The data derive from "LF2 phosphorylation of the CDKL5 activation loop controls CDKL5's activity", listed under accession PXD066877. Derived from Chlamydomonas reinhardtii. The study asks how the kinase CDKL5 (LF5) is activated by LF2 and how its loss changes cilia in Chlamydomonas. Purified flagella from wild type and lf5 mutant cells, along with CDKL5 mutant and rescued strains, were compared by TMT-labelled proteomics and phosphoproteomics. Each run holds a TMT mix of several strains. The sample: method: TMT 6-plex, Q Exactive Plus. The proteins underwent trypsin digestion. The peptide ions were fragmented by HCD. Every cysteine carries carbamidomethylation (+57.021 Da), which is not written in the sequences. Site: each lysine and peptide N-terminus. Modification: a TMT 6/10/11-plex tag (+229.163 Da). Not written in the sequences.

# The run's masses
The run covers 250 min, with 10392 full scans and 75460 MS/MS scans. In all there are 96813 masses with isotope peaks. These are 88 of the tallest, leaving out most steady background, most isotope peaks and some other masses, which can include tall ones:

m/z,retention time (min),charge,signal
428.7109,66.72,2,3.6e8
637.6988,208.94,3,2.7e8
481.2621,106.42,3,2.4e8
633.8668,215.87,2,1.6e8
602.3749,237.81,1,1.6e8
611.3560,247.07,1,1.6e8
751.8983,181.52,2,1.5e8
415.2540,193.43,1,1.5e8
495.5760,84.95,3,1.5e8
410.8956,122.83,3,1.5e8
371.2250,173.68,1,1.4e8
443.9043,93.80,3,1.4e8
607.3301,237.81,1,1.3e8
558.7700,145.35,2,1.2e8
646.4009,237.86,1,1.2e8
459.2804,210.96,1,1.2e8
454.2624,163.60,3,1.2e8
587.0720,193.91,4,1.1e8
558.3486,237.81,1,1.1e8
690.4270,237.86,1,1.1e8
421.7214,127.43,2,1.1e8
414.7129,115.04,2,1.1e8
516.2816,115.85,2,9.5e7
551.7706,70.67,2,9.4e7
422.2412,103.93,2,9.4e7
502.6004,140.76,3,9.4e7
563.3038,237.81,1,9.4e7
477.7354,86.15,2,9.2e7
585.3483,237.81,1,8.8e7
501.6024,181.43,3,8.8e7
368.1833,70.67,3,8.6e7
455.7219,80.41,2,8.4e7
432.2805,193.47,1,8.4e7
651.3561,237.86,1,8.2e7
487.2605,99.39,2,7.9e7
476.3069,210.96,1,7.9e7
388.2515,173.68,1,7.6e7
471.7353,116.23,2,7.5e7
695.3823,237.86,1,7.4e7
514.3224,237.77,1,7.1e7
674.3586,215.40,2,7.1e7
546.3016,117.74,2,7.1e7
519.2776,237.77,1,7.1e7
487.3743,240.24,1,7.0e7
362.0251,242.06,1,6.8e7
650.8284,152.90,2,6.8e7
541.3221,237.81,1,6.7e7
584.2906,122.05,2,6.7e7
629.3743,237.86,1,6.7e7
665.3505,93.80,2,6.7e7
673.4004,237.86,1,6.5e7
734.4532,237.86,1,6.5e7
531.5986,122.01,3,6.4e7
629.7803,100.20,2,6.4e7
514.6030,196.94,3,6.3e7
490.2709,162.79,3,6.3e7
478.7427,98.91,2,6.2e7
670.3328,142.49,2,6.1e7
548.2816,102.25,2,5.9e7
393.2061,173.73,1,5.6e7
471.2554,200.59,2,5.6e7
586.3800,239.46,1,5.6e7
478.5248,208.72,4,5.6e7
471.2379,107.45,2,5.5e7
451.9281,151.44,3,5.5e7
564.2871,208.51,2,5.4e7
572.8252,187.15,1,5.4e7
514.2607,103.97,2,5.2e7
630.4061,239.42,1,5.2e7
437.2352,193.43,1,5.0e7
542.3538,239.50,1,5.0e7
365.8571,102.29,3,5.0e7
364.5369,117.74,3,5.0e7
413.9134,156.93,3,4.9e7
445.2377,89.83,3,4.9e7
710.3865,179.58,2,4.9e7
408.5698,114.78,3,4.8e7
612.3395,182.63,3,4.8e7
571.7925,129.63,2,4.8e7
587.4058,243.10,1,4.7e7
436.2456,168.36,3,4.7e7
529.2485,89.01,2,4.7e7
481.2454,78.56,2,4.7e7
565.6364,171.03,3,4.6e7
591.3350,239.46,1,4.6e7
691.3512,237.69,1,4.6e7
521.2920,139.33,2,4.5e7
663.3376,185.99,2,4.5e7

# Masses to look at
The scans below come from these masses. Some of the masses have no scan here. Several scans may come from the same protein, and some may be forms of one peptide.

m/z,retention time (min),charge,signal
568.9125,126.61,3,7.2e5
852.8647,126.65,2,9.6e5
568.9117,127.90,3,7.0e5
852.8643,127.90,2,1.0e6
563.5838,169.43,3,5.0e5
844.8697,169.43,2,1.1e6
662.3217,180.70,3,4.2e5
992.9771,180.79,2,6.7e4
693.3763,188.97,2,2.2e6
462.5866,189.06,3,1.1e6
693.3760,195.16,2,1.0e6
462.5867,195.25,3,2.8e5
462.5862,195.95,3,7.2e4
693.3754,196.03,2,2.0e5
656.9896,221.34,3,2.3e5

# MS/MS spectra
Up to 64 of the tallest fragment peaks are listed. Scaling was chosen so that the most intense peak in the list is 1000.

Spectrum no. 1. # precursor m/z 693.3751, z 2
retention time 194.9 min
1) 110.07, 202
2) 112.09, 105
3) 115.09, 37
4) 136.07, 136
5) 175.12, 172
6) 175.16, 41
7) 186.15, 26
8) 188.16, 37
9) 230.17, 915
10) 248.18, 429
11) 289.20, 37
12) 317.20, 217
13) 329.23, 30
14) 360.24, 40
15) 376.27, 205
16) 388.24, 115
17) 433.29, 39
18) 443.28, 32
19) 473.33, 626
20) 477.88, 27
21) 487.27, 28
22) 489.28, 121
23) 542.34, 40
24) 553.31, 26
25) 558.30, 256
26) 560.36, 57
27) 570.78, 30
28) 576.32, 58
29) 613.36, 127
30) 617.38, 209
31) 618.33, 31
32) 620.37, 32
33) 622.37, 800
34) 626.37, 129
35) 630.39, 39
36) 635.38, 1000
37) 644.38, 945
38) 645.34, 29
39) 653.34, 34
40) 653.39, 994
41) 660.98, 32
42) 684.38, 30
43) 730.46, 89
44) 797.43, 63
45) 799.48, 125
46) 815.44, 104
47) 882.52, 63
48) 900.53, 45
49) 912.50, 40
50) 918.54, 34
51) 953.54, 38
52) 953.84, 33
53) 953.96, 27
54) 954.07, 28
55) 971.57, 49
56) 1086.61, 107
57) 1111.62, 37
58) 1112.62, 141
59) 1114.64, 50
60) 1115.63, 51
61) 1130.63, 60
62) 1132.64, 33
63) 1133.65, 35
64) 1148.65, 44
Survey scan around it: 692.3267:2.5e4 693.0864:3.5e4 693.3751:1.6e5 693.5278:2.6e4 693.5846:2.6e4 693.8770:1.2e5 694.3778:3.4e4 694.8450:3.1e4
Top hit: SATS(+79.97)LGSPK (confidence 0.99)
Protein: Uncharacterized protein (CHLRE_08g369250v5, A0A2K3DH26)
Peak assignments: cleaved tag (230.17); a(1)+ (289.20); b(1)+ (317.20); a(2)+ (360.24); y(1)+ (376.27); b(2)+ (388.24); y(2)+ (473.33); b(3)+ (489.28); y(3)-H2O+ (542.34); b(4)-H3PO4+ (558.30); y(3)+ (560.36); y(4)+ (617.38); parent-H3PO4++ (644.38); y(5)+ (730.46); y(6)-H3PO4+ (799.48); b(7)-H3PO4+ (815.44); y(7)-H3PO4+ (900.53); b(8)-H3PO4+ (912.50); y(8)-H3PO4+ (971.57)

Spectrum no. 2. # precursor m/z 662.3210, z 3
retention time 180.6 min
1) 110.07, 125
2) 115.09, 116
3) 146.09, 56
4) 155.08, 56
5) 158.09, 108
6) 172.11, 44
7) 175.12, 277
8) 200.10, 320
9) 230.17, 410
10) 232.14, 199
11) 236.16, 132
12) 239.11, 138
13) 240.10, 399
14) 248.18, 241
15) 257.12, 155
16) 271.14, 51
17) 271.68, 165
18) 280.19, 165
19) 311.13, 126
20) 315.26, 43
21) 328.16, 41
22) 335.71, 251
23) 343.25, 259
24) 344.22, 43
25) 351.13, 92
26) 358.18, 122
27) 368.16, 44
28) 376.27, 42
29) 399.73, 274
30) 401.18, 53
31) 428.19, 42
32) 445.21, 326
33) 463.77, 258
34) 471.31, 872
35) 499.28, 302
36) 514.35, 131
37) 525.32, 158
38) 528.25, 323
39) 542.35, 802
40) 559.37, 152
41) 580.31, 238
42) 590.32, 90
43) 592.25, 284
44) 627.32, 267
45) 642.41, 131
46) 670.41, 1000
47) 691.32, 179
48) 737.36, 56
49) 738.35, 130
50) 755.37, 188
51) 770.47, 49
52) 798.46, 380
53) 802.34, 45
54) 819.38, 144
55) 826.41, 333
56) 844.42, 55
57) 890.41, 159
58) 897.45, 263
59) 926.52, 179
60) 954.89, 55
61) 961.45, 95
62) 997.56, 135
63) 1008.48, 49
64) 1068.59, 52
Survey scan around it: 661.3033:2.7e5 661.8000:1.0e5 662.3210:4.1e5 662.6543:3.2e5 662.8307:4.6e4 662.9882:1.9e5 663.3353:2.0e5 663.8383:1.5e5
Top hit: LQAQQQAAQVM(+15.99)SGS(+79.97)GR (confidence 0.95); alternatively LQAQQQAAQVM(+15.99)S(+79.97)GSGR (confidence 0.05)
These differ only in where the modification sits.
Protein: Uncharacterized protein (CHLRE_08g369250v5, A0A2K3DH26)
Peak assignments (top candidate): y(1)-NH3+ (158.09); internal QA-CO (172.11); y(1)+ (175.12); internal QA (200.10); cleaved tag (230.17); y(2)+ (232.14); internal QQ (257.12); internal QAA (271.14); a(1)+ (315.26); internal QAQ (328.16); b(1)+ (343.25); y(4)-H3PO4+ (358.18); y(5)-H3PO4+ (445.21); b(2)+ (471.31); a(3)+ (514.35); b(3)-NH3+ (525.32); b(3)+ (542.35); y(6)-H3PO4+ (592.25); a(4)+ (642.41); b(4)+ (670.41); y(7)-H3PO4+ (691.32); a(5)+ (770.47); b(5)+ (798.46); y(8)-H3PO4+ (819.38); y(9)-H3PO4+ (890.41); b(6)+ (926.52); y(10)-H3PO4+ (961.45); b(7)+ (997.56); b(8)+ (1068.59)

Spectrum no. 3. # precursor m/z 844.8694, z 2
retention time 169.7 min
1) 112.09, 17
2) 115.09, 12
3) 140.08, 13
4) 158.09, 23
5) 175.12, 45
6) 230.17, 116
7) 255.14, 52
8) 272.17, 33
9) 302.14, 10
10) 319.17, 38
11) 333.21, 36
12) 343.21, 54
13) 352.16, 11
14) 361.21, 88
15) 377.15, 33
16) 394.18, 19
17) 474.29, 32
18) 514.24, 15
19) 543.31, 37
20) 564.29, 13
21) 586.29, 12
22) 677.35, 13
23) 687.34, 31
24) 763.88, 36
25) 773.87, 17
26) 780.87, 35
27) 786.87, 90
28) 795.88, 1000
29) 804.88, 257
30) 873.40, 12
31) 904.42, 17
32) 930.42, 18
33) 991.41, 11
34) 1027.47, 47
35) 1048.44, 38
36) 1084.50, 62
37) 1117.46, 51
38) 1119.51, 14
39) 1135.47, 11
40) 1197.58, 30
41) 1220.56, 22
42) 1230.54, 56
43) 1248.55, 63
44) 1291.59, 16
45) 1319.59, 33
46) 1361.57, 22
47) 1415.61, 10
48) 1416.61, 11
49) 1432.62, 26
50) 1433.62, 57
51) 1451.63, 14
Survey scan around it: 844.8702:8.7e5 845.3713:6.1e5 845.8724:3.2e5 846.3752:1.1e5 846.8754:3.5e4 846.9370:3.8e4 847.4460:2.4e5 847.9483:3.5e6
Top hit: MLS(+79.97)GGGGGGGGSGESGR (confidence 0.90)
Protein: Uncharacterized protein (CHLRE_08g369250v5, A0A2K3DH26)
Peak assignments: imm R-NH3 (112.09); y(1)-NH3+ (158.09); y(1)+ (175.12); cleaved tag (230.17); y(3)-NH3+ (302.14); y(3)+ (319.17); a(1)+ (333.21); b(1)+ (361.21); b(2)+ (474.29); b(3)-H3PO4+ (543.31); parent-H3PO4++ (795.88); y(13)+ (991.41); y(14)+ (1048.44); y(15)-H3PO4+ (1117.46); y(16)-H3PO4+ (1230.54)

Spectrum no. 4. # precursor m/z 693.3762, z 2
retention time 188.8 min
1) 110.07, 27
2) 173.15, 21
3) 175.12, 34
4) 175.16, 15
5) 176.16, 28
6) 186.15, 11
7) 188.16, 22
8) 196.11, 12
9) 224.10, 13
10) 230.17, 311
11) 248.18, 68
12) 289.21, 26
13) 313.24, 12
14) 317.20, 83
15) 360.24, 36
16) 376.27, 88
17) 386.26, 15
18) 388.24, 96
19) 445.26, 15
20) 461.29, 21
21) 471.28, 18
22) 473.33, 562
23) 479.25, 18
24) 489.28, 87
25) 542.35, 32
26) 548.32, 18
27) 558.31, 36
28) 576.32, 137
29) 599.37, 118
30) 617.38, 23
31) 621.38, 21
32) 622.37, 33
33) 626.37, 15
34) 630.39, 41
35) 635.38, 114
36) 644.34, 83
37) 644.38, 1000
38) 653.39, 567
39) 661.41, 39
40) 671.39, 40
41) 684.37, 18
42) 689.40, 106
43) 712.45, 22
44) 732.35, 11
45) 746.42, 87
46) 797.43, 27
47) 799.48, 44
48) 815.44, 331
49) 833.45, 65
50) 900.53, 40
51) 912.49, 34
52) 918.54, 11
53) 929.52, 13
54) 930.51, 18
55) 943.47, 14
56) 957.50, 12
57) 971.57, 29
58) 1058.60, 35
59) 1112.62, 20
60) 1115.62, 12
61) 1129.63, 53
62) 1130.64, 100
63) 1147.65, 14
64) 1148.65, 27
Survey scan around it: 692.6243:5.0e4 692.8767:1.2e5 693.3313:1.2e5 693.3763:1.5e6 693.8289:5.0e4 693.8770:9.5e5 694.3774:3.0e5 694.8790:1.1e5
Same precursor as scan 1, but 6 min earlier. A modification may sit on another residue here, which would move the fragments between the two sites. Shared peaks include scan 1's b(1)+, b(2)+, b(3)+, y(1)+ and y(2)+.
Top hit: SATSLGS(+79.97)PK (confidence 0.99)
Protein: Uncharacterized protein (CHLRE_08g369250v5, A0A2K3DH26)
Peak assignments: cleaved tag (230.17); a(1)+ (289.21); b(1)+ (317.20); a(2)+ (360.24); y(1)+ (376.27); b(2)+ (388.24); a(3)+ (461.29); b(3)-H2O+ (471.28); y(2)+ (473.33); b(3)+ (489.28); y(3)-H3PO4+ (542.35); a(4)+ (548.32); b(4)-H2O+ (558.31); b(4)+ (576.32); y(4)-H3PO4+ (599.37); parent-H3PO4++ (644.38); a(5)+ (661.41); b(5)-H2O+ (671.39); parent-H2O++ (684.37); b(5)+ (689.40); y(5)-H3PO4+ (712.45); b(6)+ (746.42); y(6)-H3PO4+ (799.48); b(7)-H3PO4+ (815.44); y(7)-H3PO4+ (900.53); b(8)-H3PO4+ (912.49); y(8)-H3PO4+ (971.57)

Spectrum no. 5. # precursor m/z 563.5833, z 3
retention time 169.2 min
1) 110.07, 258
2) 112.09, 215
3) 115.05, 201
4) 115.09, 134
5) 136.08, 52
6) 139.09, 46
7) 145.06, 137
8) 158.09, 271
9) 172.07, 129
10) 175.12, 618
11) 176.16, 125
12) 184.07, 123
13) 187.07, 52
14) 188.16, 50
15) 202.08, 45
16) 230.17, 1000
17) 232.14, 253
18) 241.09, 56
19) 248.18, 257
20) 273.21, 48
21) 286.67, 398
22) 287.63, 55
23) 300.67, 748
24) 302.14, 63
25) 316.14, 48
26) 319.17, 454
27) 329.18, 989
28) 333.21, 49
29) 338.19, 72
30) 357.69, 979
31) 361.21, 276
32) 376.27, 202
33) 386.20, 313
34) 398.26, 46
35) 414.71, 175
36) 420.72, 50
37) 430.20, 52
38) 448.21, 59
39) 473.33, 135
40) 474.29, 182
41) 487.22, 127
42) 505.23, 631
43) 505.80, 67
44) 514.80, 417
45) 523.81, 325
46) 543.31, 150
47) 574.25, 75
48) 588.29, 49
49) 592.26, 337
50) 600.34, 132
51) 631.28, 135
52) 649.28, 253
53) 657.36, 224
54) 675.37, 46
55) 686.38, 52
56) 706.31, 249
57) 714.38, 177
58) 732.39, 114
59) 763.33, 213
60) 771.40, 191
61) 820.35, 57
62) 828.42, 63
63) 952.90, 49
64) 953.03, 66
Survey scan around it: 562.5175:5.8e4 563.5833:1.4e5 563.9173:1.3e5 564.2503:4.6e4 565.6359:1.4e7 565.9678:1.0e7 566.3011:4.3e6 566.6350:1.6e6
Same neutral mass as scan 3, at another charge and at about the same time. Shared peaks include that scan's b(1)+, b(2)+, y(1)+ and y(3)+.
Top hit: MLS(+79.97)GGGGGGGGSGESGR (confidence 0.99)
Protein: Uncharacterized protein (CHLRE_08g369250v5, A0A2K3DH26)
Peak assignments: imm R-NH3 (112.09); y(1)-NH3+ (158.09); internal GGG (172.07); y(1)+ (175.12); internal GGS-H2O (184.07); internal GGS (202.08); cleaved tag (230.17); y(2)+ (232.14); y(6)-H2O++ (287.63); y(3)-NH3+ (302.14); y(7)-H2O++ (316.14); y(3)+ (319.17); a(1)+ (333.21); b(1)+ (361.21); y(4)-H2O+ (430.20); y(4)+ (448.21); b(2)+ (474.29); y(5)-H2O+ (487.22); y(5)+ (505.23); b(3)-H3PO4+ (543.31); y(6)-H2O+ (574.25); y(6)+ (592.26); b(4)-H3PO4+ (600.34); y(7)-H2O+ (631.28); y(7)+ (649.28); b(5)-H3PO4+ (657.36); y(8)+ (706.31); b(6)-H3PO4+ (714.38); y(9)+ (763.33); b(7)-H3PO4+ (771.40); y(10)+ (820.35); b(8)-H3PO4+ (828.42)

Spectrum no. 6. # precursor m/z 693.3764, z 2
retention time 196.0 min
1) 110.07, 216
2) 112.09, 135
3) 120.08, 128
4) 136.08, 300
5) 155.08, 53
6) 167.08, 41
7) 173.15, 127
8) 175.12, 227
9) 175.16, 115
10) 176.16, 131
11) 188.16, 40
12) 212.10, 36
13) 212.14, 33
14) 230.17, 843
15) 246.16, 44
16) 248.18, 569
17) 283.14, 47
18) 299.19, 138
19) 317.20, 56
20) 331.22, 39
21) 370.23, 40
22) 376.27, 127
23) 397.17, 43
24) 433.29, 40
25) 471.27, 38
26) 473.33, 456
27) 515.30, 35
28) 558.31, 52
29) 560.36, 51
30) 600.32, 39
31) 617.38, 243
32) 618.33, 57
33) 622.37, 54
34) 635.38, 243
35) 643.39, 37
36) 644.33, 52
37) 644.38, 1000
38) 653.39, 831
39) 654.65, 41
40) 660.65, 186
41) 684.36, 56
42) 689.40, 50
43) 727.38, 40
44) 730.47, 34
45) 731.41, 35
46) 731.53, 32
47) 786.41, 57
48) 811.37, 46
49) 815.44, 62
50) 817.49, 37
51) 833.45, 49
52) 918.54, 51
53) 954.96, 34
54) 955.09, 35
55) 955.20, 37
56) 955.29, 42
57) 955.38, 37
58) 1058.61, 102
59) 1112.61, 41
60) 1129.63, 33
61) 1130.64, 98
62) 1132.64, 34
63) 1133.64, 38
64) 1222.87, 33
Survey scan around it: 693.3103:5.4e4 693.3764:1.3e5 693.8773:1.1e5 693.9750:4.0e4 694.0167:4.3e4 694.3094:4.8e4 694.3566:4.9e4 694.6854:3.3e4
The same precursor as scan 1. A modification may sit on another residue here, which would move the fragments between the two sites. Shared peaks include scan 1's y(1)+, y(2)+, y(3)+, y(4)+ and y(5)+.
Top hit: S(+79.97)ATSLGSPK (confidence 0.98)
Protein: Uncharacterized protein (CHLRE_08g369250v5, A0A2K3DH26)
Peak assignments: cleaved tag (230.17); b(2)-H3PO4+ (370.23); y(1)+ (376.27); b(1)+ (397.17); b(3)-H3PO4+ (471.27); y(2)+ (473.33); b(4)-H3PO4+ (558.31); y(3)+ (560.36); y(4)+ (617.38); parent-H3PO4++ (644.38); parent-H2O++ (684.36); y(5)+ (730.47); b(7)-H3PO4+ (815.44); y(6)+ (817.49); y(7)+ (918.54)

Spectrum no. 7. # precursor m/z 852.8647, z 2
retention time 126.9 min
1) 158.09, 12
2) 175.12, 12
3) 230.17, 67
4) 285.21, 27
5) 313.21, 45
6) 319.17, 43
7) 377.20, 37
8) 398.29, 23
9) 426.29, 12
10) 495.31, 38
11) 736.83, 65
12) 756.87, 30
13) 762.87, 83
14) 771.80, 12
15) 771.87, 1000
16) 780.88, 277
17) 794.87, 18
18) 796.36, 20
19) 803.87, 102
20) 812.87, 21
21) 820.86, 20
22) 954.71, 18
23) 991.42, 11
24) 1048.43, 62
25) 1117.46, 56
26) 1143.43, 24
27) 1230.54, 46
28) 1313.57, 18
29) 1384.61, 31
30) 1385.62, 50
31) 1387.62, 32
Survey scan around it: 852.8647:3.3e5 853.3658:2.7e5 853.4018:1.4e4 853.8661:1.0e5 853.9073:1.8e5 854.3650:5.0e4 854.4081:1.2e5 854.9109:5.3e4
Relative to scan 5, the neutral mass is about 15.99 Da heavier. The peaks in common include that scan's y(1)+ and y(3)+. Shifted by that mass: scan 5's b(1)+ to 377.20.
Top hit: M(+15.99)LS(+79.97)GGGGGGGGSGESGR (confidence 0.90)
Protein: Uncharacterized protein (CHLRE_08g369250v5, A0A2K3DH26)
Peak assignments: y(1)-NH3+ (158.09); y(1)+ (175.12); cleaved tag (230.17); y(3)+ (319.17); b(1)+ (377.20); b(2)-CH4SO+ (426.29); parent-H3PO4++ (803.87); parent-CH4SO++ (820.86); y(13)+ (991.42); y(14)+ (1048.43); y(15)-H3PO4+ (1117.46); y(16)-H3PO4+ (1230.54)

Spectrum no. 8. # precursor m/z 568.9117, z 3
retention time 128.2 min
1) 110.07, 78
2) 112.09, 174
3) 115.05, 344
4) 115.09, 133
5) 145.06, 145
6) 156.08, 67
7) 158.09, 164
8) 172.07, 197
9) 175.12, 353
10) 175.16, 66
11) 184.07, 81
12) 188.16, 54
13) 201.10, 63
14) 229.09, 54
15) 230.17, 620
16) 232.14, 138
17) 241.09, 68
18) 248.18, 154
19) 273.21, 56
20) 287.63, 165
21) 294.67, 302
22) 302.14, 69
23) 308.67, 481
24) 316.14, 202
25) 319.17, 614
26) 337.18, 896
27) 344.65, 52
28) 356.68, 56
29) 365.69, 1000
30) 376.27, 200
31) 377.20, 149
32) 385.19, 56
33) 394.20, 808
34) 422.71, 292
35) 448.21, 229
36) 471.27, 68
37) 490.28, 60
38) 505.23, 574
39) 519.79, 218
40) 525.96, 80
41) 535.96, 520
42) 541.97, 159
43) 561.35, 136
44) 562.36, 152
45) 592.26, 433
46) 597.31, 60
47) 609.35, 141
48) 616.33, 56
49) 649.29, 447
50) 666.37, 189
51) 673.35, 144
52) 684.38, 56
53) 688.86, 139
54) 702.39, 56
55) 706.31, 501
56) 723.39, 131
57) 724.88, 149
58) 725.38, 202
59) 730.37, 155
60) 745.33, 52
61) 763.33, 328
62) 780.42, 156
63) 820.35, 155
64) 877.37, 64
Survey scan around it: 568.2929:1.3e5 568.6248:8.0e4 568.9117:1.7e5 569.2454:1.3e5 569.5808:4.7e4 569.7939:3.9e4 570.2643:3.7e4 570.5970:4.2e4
The same neutral mass as scan 7, in a different charge state. The peaks in common include that scan's b(1)+, y(1)+ and y(3)+.
Top hit: M(+15.99)LS(+79.97)GGGGGGGGSGESGR (confidence 0.99)
Protein: Uncharacterized protein (CHLRE_08g369250v5, A0A2K3DH26)
Peak assignments: imm R-NH3 (112.09); y(1)-NH3+ (158.09); internal GGG (172.07); y(1)+ (175.12); internal GGGG (229.09); cleaved tag (230.17); y(2)+ (232.14); y(6)-H2O++ (287.63); y(3)-NH3+ (302.14); y(7)-H2O++ (316.14); y(3)+ (319.17); y(8)-H2O++ (344.65); b(1)+ (377.20); y(4)+ (448.21); b(2)+ (490.28); y(5)+ (505.23); y(6)+ (592.26); b(4)-H3PO4+ (616.33); y(7)+ (649.29); b(5)-H3PO4+ (673.35); y(8)+ (706.31); b(6)-H3PO4+ (730.37); y(9)-H2O+ (745.33); y(9)+ (763.33); y(10)+ (820.35); y(11)+ (877.37)

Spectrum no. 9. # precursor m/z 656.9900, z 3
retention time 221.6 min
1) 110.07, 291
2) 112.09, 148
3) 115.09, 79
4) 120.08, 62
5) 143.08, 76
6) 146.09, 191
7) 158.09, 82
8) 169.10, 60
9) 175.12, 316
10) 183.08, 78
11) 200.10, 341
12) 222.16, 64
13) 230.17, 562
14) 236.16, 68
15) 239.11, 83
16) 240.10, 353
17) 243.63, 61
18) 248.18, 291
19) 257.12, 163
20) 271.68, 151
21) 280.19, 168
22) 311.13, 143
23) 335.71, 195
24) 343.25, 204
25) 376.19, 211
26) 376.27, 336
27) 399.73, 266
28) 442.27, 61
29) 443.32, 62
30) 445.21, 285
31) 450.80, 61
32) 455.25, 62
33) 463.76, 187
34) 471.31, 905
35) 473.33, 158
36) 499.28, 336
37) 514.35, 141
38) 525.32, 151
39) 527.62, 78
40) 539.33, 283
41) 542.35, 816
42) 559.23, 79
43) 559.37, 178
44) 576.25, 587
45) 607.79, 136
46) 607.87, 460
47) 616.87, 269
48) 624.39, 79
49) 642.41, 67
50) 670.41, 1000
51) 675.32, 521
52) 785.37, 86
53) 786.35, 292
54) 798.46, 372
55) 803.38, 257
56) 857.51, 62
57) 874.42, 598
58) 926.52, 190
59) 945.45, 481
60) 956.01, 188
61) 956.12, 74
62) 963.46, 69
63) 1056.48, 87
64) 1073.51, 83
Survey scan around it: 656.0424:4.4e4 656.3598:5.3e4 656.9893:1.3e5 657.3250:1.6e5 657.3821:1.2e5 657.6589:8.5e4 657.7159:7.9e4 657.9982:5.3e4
Against scan 2, the neutral mass is about 15.99 Da lighter. Shared peaks include that scan's b(1)+, b(2)+, b(3)+, b(4)+, b(5)+, b(6)+ and y(1)+.
Top hit: LQAQQQAAQVMS(+79.97)GSGR (confidence 0.95)
Protein: Uncharacterized protein (CHLRE_08g369250v5, A0A2K3DH26)
Peak assignments: imm R-NH3 (112.09); internal AA-CO (115.09); internal AA (143.08); y(1)-NH3+ (158.09); y(1)+ (175.12); internal QA (200.10); cleaved tag (230.17); internal QQ (257.12); b(1)+ (343.25); y(4)+ (376.19); a(2)+ (443.32); y(5)-H3PO4+ (445.21); b(2)+ (471.31); a(3)+ (514.35); b(3)-NH3+ (525.32); b(3)+ (542.35); y(6)-H3PO4+ (576.25); a(4)+ (642.41); b(4)+ (670.41); y(7)-H3PO4+ (675.32); b(5)+ (798.46); y(8)-H3PO4+ (803.38); y(9)-H3PO4+ (874.42); b(6)+ (926.52); y(10)-H3PO4+ (945.45); y(11)-H3PO4+ (1073.51)

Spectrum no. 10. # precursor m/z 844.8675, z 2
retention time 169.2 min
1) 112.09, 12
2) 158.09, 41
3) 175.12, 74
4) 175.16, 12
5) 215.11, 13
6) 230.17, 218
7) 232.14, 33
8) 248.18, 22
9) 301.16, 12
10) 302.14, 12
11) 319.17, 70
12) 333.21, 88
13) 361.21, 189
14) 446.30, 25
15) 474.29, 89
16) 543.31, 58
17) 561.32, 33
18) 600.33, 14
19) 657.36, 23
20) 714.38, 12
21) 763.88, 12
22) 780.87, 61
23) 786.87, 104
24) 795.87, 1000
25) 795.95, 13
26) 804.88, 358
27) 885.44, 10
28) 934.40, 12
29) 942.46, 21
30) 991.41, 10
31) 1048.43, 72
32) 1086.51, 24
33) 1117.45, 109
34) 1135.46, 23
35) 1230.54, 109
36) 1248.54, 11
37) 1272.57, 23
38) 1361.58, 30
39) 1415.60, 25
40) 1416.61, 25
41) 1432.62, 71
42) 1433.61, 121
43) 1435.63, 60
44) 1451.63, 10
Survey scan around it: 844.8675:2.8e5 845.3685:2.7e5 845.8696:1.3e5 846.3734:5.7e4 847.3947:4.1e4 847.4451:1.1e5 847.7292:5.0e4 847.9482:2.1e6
Same precursor as scan 3. Shared peaks include scan 3's b(1)+, b(2)+, y(1)+, y(3)+, y(13)+ and y(14)+.
Top hit: MLS(+79.97)GGGGGGGGSGESGR (confidence 0.99)
Protein: Uncharacterized protein (CHLRE_08g369250v5, A0A2K3DH26)
Peak assignments: imm R-NH3 (112.09); y(1)-NH3+ (158.09); y(1)+ (175.12); y(2)-NH3+ (215.11); cleaved tag (230.17); y(2)+ (232.14); y(3)-H2O+ (301.16); y(3)-NH3+ (302.14); y(3)+ (319.17); a(1)+ (333.21); b(1)+ (361.21); a(2)+ (446.30); b(2)+ (474.29); b(3)-H3PO4+ (543.31); b(4)-H3PO4+ (600.33); b(5)-H3PO4+ (657.36); b(6)-H3PO4+ (714.38); parent-H3PO4++ (795.87); b(9)-H3PO4+ (885.44); y(12)+ (934.40); b(10)-H3PO4+ (942.46); y(13)+ (991.41); y(14)+ (1048.43); b(12)-H3PO4+ (1086.51); y(15)-H3PO4+ (1117.45); y(16)-H3PO4+ (1230.54); b(14)-H3PO4+ (1272.57)

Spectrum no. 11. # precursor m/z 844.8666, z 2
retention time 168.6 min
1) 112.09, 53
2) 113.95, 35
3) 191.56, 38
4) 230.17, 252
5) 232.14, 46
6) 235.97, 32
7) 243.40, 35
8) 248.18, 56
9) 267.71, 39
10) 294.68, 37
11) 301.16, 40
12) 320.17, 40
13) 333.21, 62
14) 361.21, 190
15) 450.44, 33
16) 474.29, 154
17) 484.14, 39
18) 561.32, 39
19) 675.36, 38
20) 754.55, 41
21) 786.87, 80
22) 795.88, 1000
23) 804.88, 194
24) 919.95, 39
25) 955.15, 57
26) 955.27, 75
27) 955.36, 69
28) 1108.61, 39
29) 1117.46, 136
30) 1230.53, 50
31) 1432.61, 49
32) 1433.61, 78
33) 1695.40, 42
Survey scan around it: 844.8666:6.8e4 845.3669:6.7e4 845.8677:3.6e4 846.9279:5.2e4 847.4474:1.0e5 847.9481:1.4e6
Same precursor as scan 10. A modification may sit on another residue here, which would move the fragments between the two sites. The peaks in common include scan 10's b(1)+, b(2)+ and y(2)+.
Top hit: MLSGGGGGGGGSGES(+79.97)GR (confidence 0.75); alternatively MLSGGGGGGGGS(+79.97)GESGR (confidence 0.10)
These differ only in where the modification sits.
Protein: Uncharacterized protein (CHLRE_08g369250v5, A0A2K3DH26)
Peak assignments (top candidate): imm R-NH3 (112.09); cleaved tag (230.17); y(2)+ (232.14); y(3)-H3PO4+ (301.16); a(1)+ (333.21); b(1)+ (361.21); b(2)+ (474.29); b(3)+ (561.32); b(5)+ (675.36); parent-H3PO4++ (795.88); y(15)-H3PO4+ (1117.46); y(16)-H3PO4+ (1230.53)

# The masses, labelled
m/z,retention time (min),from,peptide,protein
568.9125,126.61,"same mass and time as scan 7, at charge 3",M(+15.99)LS(+79.97)GGGGGGGGSGESGR,Uncharacterized protein (A0A2K3DH26)
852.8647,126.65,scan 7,M(+15.99)LS(+79.97)GGGGGGGGSGESGR,Uncharacterized protein (A0A2K3DH26)
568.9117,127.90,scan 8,M(+15.99)LS(+79.97)GGGGGGGGSGESGR,Uncharacterized protein (A0A2K3DH26)
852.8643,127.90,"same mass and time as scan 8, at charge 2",M(+15.99)LS(+79.97)GGGGGGGGSGESGR,Uncharacterized protein (A0A2K3DH26)
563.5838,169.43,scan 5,MLS(+79.97)GGGGGGGGSGESGR,Uncharacterized protein (A0A2K3DH26)
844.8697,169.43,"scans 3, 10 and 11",MLS(+79.97)GGGGGGGGSGESGR,Uncharacterized protein (A0A2K3DH26)
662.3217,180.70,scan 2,LQAQQQAAQVM(+15.99)SGS(+79.97)GR (site uncertain),Uncharacterized protein (A0A2K3DH26)
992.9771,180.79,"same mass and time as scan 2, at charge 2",LQAQQQAAQVM(+15.99)SGS(+79.97)GR (site uncertain),Uncharacterized protein (A0A2K3DH26)
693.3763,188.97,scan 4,SATSLGS(+79.97)PK,Uncharacterized protein (A0A2K3DH26)
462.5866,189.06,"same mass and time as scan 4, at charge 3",SATSLGS(+79.97)PK,Uncharacterized protein (A0A2K3DH26)
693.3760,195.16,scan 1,SATS(+79.97)LGSPK,Uncharacterized protein (A0A2K3DH26)
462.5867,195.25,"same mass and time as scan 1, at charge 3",SATS(+79.97)LGSPK,Uncharacterized protein (A0A2K3DH26)
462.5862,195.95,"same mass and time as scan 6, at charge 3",S(+79.97)ATSLGSPK,Uncharacterized protein (A0A2K3DH26)
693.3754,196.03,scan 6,S(+79.97)ATSLGSPK,Uncharacterized protein (A0A2K3DH26)
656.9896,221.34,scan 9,LQAQQQAAQVMS(+79.97)GSGR,Uncharacterized protein (A0A2K3DH26)

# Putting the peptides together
- Scans 1, 2, 3, 4, 5, 6, 7, 8, 9, 10 and 11: 3 peptides of Uncharacterized protein (CHLRE_08g369250v5, A0A2K3DH26). These scans cover residues 641-649 and 754-786 of its 788 residues.